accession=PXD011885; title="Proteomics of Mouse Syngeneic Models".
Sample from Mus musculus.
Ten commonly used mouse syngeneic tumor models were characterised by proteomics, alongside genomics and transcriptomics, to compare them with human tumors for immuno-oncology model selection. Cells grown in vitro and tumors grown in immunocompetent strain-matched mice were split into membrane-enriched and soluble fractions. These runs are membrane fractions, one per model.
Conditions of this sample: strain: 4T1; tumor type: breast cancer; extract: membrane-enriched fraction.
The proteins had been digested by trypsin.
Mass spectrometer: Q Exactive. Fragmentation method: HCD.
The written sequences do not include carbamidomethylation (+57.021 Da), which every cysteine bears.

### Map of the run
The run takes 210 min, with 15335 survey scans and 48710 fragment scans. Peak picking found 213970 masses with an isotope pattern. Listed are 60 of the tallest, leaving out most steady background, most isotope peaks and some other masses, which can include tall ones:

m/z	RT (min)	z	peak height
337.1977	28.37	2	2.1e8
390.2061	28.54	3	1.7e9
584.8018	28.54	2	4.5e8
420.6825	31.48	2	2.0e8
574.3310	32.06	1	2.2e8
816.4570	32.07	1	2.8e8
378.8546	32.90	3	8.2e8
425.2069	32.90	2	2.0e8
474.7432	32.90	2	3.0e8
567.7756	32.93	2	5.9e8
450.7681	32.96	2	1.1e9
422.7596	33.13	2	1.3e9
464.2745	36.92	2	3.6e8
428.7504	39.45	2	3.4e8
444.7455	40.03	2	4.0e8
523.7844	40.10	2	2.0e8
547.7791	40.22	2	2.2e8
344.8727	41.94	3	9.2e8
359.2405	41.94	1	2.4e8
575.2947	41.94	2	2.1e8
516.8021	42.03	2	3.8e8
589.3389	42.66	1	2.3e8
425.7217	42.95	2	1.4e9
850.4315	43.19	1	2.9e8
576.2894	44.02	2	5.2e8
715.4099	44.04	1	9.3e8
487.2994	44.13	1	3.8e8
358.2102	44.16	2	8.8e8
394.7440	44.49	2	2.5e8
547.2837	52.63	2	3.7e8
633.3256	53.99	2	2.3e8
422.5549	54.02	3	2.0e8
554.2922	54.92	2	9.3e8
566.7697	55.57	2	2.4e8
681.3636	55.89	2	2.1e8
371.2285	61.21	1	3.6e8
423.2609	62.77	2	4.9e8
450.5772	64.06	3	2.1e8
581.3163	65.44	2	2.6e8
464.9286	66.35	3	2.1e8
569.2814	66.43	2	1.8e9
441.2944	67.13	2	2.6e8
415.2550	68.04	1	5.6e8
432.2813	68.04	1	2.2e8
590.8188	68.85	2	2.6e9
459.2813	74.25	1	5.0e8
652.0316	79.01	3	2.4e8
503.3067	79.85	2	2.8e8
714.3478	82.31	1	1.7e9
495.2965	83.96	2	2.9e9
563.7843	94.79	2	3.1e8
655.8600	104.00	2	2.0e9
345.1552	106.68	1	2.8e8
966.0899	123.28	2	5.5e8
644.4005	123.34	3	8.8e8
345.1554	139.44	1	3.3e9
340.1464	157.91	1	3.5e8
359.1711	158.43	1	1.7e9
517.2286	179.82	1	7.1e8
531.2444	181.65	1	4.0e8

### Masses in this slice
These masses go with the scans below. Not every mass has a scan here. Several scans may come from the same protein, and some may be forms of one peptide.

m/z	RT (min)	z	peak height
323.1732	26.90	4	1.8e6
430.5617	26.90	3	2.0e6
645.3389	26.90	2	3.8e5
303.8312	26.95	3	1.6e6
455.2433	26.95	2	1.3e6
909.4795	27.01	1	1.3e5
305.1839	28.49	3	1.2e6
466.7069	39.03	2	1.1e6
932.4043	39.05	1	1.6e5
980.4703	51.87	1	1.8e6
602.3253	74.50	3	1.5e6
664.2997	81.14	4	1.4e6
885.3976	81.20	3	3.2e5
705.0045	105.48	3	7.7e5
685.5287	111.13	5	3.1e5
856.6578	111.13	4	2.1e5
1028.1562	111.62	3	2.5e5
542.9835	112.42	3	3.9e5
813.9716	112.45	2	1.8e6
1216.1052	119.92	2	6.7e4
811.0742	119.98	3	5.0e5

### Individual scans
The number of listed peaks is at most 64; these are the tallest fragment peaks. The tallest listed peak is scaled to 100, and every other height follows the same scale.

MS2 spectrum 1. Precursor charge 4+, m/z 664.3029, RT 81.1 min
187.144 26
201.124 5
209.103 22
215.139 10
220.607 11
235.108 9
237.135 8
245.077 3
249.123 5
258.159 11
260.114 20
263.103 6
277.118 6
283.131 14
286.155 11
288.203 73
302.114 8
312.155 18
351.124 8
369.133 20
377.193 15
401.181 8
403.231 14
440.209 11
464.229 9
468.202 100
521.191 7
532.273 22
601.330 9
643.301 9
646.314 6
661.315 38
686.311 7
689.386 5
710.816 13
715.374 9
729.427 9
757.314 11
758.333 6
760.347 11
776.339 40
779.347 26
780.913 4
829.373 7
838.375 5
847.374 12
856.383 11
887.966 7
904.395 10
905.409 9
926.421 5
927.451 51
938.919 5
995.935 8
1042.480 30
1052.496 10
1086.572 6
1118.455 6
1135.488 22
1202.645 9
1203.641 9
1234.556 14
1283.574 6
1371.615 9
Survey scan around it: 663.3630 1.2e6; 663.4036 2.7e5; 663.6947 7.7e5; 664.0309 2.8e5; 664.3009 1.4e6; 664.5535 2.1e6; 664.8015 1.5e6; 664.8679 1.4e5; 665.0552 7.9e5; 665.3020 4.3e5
ID: HACVPVDFEEVHVSSNADEEDIR (firm, 99%)
Fragment matches: 209.10 (b2), 235.11 (DF-28 internal), 237.14 (VH internal), 245.08 (DE internal), 249.12 (FE-28 internal), 263.10 (DF internal), 277.12 (FE internal), 283.13 (b5^2), 288.20 (y2), 312.16 (PVD internal), 351.12 (b3-18), 369.13 (b3), 403.23 (y3), 440.21 (a4), 468.20 (b4), 521.19 (DFEE internal), 532.27 (y4), 643.30 (y5-18), 646.31 (b6-18), 661.32 (y5), 686.31 (y12^2), 710.82 (b12^2), 758.33 (y6-18), 760.35 (b13^2), 776.34 (y6), 779.35 (b7), 829.37 (y7-18), 838.38 (b15-18^2), 847.37 (y7), 856.38 (y15-17^2), 926.42 (b8), 995.94 (y17^2), 1118.46 (y10-17), 1135.49 (y10), 1234.56 (y11), 1283.57 (b11), 1371.62 (y12)

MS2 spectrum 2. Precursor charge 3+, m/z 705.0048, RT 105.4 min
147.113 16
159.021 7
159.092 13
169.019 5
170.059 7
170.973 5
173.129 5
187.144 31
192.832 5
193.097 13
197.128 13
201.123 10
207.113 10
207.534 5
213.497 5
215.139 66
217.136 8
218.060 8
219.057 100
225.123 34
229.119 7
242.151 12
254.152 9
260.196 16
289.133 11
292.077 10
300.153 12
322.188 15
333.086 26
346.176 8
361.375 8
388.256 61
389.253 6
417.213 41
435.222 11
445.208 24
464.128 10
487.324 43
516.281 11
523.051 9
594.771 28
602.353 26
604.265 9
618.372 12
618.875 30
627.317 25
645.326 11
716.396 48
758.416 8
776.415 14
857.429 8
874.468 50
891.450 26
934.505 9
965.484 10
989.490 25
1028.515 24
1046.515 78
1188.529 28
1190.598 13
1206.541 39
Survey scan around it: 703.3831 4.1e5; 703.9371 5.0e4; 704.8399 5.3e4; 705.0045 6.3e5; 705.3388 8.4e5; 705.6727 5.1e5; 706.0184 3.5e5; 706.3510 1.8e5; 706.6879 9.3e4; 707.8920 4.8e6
ID: ELGYVTLMCGDGTNDVGALK (firm, 99%)
Fragment matches: 147.11 (y1), 173.13 (VT-28 internal), 201.12 (VT internal), 215.14 (a2), 218.06 (CG internal), 225.12 (b2-18), 242.15 (GAL internal), 260.20 (y2), 292.08 (MC internal), 300.15 (b3), 333.09 (CGD internal), 388.26 (y4), 445.21 (b4-18), 464.13 (MCGD internal), 487.32 (y5), 594.77 (y12-18^2), 602.35 (y6), 645.33 (b6-18), 716.40 (y7), 758.42 (b7-18), 776.42 (b7), 857.43 (y9-17), 874.47 (y9), 989.49 (y10), 1028.52 (y11-18), 1046.52 (y11), 1188.53 (y12-18), 1206.54 (y12)

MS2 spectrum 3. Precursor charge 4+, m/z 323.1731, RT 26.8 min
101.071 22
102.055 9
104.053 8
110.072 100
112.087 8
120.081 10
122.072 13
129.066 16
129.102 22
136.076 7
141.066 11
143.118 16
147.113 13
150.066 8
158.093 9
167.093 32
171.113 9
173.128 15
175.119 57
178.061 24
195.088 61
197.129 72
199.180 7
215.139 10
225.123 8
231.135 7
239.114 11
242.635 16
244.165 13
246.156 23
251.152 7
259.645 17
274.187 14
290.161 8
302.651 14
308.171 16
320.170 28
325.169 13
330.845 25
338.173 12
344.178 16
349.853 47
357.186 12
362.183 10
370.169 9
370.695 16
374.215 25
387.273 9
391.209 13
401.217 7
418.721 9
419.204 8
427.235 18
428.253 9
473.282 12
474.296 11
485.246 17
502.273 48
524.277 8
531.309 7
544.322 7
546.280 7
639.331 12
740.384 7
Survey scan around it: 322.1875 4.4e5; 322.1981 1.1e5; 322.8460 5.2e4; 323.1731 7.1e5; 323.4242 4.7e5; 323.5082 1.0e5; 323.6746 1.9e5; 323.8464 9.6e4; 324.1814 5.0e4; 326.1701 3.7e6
ID: ELGHLTHQQAR (firm, 99%)
Fragment matches: 101.07 (Q immonium), 102.06 (a1), 110.07 (H immonium), 112.09 (R-17 immonium), 143.12 (LG-28 internal), 158.09 (y1-17), 167.09 (GH-28 internal), 171.11 (LG internal), 175.12 (y1), 195.09 (GH internal), 215.14 (a2), 225.12 (b2-18), 239.11 (TH internal), 246.16 (y2), 251.15 (HL internal), 308.17 (LGH internal), 320.17 (y5^2), 330.85 (y8^3), 349.85 (y9^3), 357.19 (y3-17), 362.18 (y6-17^2), 370.70 (y6^2), 374.22 (y3), 418.72 (y7-17^2), 419.20 (b4-18), 427.24 (y7^2), 485.25 (y4-17), 502.27 (y4), 524.28 (y9^2), 639.33 (y5), 740.38 (y6)

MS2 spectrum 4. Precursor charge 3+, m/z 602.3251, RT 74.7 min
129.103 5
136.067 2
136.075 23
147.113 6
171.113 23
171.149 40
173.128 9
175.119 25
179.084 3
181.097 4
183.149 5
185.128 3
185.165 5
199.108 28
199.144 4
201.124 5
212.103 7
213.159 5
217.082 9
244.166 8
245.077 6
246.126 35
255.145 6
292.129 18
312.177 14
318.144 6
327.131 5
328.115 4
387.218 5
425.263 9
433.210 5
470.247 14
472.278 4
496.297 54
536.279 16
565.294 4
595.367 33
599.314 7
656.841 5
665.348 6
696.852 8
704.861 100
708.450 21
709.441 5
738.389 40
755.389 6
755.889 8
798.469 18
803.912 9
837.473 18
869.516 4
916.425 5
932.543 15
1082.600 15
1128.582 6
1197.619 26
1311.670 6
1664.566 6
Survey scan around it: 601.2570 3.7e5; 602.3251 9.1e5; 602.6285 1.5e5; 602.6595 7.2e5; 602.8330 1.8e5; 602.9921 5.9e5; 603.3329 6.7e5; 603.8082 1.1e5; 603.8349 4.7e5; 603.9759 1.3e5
ID: VVPTPNN[+0.9840]GSTELVALHR (firm, 99%)
Fragment matches: 171.11 (VA internal), 171.15 (a2), 175.12 (y1), 181.10 (PT-18 internal), 185.13 (AL internal), 185.17 (LV-28 internal), 199.11 (PT internal), 199.14 (b2), 212.10 (PN internal), 213.16 (LV internal), 312.18 (y2), 327.13 (PNN[+0.9840] internal), 425.26 (y3), 496.30 (y4), 536.28 (y15^3), 595.37 (y5), 599.31 (y11^2), 704.86 (y13^2), 708.45 (y6), 755.39 (y14^2), 755.89 (y14^2+i), 803.91 (y15^2), 1082.60 (y10), 1197.62 (y11), 1311.67 (y12)

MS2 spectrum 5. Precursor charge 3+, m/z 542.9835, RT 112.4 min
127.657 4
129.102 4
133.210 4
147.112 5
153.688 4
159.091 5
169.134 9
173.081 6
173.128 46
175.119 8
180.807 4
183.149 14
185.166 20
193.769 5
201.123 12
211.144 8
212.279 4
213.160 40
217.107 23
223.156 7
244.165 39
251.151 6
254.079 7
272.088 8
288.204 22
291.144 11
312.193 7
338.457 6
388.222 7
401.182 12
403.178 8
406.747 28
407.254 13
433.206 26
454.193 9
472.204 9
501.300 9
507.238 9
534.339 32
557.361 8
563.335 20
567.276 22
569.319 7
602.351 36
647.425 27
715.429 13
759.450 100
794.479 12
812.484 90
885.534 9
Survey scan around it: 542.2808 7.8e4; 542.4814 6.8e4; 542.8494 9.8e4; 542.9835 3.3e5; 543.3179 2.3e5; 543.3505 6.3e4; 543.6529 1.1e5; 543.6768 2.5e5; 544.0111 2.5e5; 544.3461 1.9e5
ID: SIDSSIVLPLTLGSPK (firm, 99%)
Fragment matches: 129.10 (y1-18), 147.11 (y1), 173.13 (a2), 201.12 (b2), 244.17 (y2), 251.15 (y5^2), 312.19 (PLT internal), 388.22 (y4), 403.18 (b4), 406.75 (y8^2), 472.20 (b5-18), 501.30 (y5), 602.35 (y6), 715.43 (y7), 794.48 (y8-18), 812.48 (y8)

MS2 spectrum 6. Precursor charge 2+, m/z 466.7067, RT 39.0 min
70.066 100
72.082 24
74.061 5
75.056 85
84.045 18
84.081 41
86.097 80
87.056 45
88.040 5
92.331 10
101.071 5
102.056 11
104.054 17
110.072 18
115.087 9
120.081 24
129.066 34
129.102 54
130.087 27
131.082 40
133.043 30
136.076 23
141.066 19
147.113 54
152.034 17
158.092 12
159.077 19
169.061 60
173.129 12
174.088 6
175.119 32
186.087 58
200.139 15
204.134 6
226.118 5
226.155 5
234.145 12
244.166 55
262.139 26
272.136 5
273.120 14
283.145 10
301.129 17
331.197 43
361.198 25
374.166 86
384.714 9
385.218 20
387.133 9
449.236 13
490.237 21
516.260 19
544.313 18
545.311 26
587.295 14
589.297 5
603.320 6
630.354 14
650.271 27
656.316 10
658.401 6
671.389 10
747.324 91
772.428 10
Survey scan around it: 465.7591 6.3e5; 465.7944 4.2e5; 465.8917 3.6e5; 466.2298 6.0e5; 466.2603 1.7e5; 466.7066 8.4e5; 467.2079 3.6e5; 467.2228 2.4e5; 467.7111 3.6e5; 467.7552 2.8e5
ID: GQPCEWR (firm, 99%)
Fragment matches: 70.07 (P immonium), 84.05 (E-18 immonium), 101.07 (Q immonium), 102.06 (E immonium), 133.04 (C(cam) immonium), 158.09 (a2), 169.06 (b2-17), 175.12 (y1), 186.09 (b2), 361.20 (y2), 374.17 (y5^2), 387.13 (PCE internal), 490.24 (y3), 650.27 (y4), 747.32 (y5)

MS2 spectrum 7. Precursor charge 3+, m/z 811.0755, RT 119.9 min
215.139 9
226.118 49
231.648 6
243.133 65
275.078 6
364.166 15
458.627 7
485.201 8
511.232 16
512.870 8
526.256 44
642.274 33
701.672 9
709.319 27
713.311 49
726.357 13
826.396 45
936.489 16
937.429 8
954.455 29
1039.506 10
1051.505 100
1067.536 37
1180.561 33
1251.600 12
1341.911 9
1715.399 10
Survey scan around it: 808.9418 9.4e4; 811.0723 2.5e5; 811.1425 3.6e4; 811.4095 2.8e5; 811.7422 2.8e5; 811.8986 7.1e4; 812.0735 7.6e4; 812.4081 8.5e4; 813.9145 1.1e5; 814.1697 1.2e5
ID: LEVPTDGNAGLLAEPQIAMFCGK (firm, 99%)
Fragment matches: 215.14 (a2), 226.12 (PQ internal), 243.13 (b2), 364.17 (y3), 485.20 (PTDGN internal), 511.23 (y4), 526.26 (y9^2), 642.27 (y5), 713.31 (y6), 826.40 (b8), 937.43 (b10-17), 954.46 (b10), 1051.51 (y9), 1067.54 (b11), 1180.56 (y10), 1251.60 (y11)

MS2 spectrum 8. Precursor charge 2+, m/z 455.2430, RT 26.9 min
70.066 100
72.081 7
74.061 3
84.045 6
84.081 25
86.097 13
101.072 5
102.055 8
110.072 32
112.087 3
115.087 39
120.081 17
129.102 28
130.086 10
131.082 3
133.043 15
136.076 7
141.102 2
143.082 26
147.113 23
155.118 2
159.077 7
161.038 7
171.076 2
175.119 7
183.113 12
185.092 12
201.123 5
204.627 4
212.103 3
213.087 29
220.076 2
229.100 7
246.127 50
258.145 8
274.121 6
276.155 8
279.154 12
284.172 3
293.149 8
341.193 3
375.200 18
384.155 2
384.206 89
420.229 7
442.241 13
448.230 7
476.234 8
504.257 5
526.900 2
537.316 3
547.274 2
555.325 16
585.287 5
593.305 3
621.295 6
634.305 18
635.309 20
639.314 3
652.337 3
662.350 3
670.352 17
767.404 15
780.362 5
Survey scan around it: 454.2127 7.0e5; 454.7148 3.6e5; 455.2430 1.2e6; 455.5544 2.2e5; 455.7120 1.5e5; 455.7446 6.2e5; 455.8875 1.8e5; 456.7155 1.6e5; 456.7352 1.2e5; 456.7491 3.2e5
ID: AAPDITGHK (firm, 99%)
Fragment matches: 70.07 (P immonium), 74.06 (T immonium), 84.08 (K-17 immonium), 86.10 (L/I immonium), 110.07 (H immonium), 115.09 (a2), 129.10 (y1-18), 130.09 (y1-17), 131.08 (TG-28 internal), 143.08 (b2), 147.11 (y1), 159.08 (TG internal), 185.09 (PD-28 internal), 213.09 (PD internal), 284.17 (y2), 341.19 (y3), 375.20 (y7-18^2), 384.21 (y7^2), 442.24 (y4), 537.32 (y5-18), 555.33 (y5), 621.30 (PDITGH internal), 652.34 (y6-18), 670.35 (y6), 767.40 (y7)

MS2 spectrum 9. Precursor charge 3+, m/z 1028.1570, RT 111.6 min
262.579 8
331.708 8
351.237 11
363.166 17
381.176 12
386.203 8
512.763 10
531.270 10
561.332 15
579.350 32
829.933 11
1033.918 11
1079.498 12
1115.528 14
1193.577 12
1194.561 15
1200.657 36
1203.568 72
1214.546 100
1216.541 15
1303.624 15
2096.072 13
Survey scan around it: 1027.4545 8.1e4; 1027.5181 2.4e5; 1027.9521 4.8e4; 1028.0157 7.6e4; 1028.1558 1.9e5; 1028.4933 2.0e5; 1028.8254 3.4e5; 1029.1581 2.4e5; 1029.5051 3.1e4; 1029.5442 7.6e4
ID: no reliable match

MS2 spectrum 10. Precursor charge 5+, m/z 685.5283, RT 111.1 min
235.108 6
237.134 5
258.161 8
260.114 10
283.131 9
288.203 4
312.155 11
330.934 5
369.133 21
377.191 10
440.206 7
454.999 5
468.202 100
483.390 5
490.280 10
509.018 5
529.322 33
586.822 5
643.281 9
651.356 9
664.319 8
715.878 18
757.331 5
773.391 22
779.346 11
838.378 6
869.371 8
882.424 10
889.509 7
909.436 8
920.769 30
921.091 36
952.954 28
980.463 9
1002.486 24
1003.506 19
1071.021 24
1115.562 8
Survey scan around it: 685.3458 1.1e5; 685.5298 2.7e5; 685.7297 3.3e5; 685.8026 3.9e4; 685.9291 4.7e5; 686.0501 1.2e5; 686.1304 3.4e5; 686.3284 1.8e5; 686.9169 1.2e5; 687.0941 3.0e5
Relative to scan 1, this peptide measures about 769.42 Da heavier. Shared peaks include that scan's b3, b4, b5^2, b7 and y2. Moved by the same mass, divided by the ion's charge: scan 1's y12^2 to 1071.02 (y19^2 here).
ID: HACVPVDFEEVHVSSNADEEDIRNAIMAIR (firm, 99%)
Fragment matches: 237.13 (y4-17^2), 283.13 (b5^2), 288.20 (y2), 312.16 (PVD internal), 369.13 (b3), 440.21 (a4), 468.20 (b4), 490.28 (y4), 529.32 (y9^2), 586.82 (y10^2), 651.36 (y11^2), 664.32 (b6), 715.88 (y12^2), 773.39 (y13^2), 779.35 (b7), 838.38 (b15-18^2), 882.42 (y23^3), 909.44 (y16^2), 920.77 (y24^3), 952.95 (y17^2), 1002.49 (y18^2), 1071.02 (y19^2)

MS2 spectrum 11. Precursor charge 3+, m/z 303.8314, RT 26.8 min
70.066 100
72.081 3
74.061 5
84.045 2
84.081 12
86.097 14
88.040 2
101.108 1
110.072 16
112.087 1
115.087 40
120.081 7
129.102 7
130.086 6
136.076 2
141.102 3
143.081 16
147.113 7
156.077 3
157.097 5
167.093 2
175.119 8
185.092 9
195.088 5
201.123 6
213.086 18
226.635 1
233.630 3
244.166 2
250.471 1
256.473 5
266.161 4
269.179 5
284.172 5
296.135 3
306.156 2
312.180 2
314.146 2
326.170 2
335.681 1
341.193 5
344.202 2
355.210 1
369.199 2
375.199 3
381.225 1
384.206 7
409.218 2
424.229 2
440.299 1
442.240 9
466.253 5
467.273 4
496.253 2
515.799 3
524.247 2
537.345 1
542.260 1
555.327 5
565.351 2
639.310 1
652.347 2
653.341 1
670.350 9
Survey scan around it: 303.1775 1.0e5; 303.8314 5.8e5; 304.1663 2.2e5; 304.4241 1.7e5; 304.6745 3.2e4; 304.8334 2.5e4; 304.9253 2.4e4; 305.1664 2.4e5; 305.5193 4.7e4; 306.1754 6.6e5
Same neutral mass as scan 8, at another charge and at about the same time. Shared peaks include scan 8's b2, y1, y2, y3, y4, y5, y6 and y7^2.
ID: AAPDITGHK (firm, 99%)
Fragment matches: 70.07 (P immonium), 74.06 (y1^2), 84.08 (K-17 immonium), 86.10 (L/I immonium), 88.04 (D immonium), 101.11 (K immonium), 110.07 (H immonium), 115.09 (a2), 129.10 (y1-18), 130.09 (y1-17), 143.08 (b2), 147.11 (y1), 167.09 (GH-28 internal), 185.09 (PD-28 internal), 195.09 (GH internal), 213.09 (PD internal), 256.47 (y7^3), 266.16 (y2-18), 284.17 (y2), 296.14 (TGH internal), 326.17 (PDI internal), 335.68 (y6^2), 341.19 (y3), 375.20 (y7-18^2), 384.21 (y7^2), 409.22 (ITGH internal), 424.23 (y4-18), 442.24 (y4), 555.33 (y5), 652.35 (y6-18), 670.35 (y6)

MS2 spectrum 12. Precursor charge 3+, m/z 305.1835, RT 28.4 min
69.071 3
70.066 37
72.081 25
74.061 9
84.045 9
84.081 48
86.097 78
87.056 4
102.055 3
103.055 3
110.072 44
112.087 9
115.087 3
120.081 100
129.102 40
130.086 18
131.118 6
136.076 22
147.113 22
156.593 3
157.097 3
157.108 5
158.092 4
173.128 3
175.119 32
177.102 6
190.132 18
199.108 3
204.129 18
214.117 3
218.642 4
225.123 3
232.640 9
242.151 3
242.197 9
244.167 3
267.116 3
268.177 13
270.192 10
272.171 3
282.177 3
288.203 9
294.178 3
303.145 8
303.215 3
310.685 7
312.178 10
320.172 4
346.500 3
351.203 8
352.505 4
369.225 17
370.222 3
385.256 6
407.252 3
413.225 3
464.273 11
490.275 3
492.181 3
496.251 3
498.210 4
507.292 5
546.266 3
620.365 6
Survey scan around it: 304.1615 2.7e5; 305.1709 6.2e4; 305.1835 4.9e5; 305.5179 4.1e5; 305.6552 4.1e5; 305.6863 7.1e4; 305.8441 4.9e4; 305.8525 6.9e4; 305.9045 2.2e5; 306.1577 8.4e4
ID: RIHGVGFK (firm, 99%)
Fragment matches: 72.08 (V immonium), 74.06 (y1^2), 84.08 (K-17 immonium), 86.10 (L/I immonium), 110.07 (H immonium), 112.09 (R-17 immonium), 120.08 (F immonium), 129.10 (y1-18), 130.09 (y1-17), 147.11 (y1), 157.10 (GV internal), 204.13 (b3^2), 214.12 (GVG internal), 232.64 (b4^2), 242.20 (a2), 270.19 (b2), 282.18 (b5^2), 294.18 (y2), 310.69 (b6^2), 351.20 (y3), 407.25 (b3), 464.27 (b4), 507.29 (y5), 620.37 (b6)

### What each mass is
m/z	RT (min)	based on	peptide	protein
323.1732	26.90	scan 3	ELGHLTHQQAR	Atp13a1
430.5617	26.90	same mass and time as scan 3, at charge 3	ELGHLTHQQAR	Atp13a1
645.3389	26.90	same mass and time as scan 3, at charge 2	ELGHLTHQQAR	Atp13a1
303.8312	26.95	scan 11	AAPDITGHK	Nptn
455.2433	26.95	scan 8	AAPDITGHK	Nptn
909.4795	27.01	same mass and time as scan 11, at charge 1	AAPDITGHK	Nptn
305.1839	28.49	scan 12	RIHGVGFK	Rpl31
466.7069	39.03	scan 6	GQPCEWR	Atp13a1
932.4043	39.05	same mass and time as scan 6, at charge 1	GQPCEWR	Atp13a1
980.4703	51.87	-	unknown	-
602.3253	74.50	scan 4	VVPTPNN[+0.9840]GSTELVALHR	Atp13a1
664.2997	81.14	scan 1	HACVPVDFEEVHVSSNADEEDIR	Idh3g
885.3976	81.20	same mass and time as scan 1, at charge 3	HACVPVDFEEVHVSSNADEEDIR	Idh3g
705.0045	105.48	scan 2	ELGYVTLMCGDGTNDVGALK	Atp13a1
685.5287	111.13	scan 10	HACVPVDFEEVHVSSNADEEDIRNAIMAIR	Idh3g
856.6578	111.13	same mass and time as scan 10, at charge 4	HACVPVDFEEVHVSSNADEEDIRNAIMAIR	Idh3g
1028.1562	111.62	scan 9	unknown	-
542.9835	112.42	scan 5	SIDSSIVLPLTLGSPK	Atp13a1
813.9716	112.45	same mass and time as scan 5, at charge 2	SIDSSIVLPLTLGSPK	Atp13a1
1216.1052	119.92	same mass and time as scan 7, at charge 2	LEVPTDGNAGLLAEPQIAMFCGK	App
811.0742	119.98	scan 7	LEVPTDGNAGLLAEPQIAMFCGK	App

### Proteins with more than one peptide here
- Scans 1 and 10: 2 peptides of Isocitrate dehydrogenase [NAD] subunit gamma 1, mitochondrial (Idh3g, P70404). These scans cover residues 79-108 of its 393 residues.
- Scans 2, 3, 4, 5 and 6: 5 peptides of Endoplasmic reticulum transmembrane helix translocase (Atp13a1, Q9EPE9). These scans cover residues 141-157, 689-699, 776-798 and 851-870 of its 1200 residues.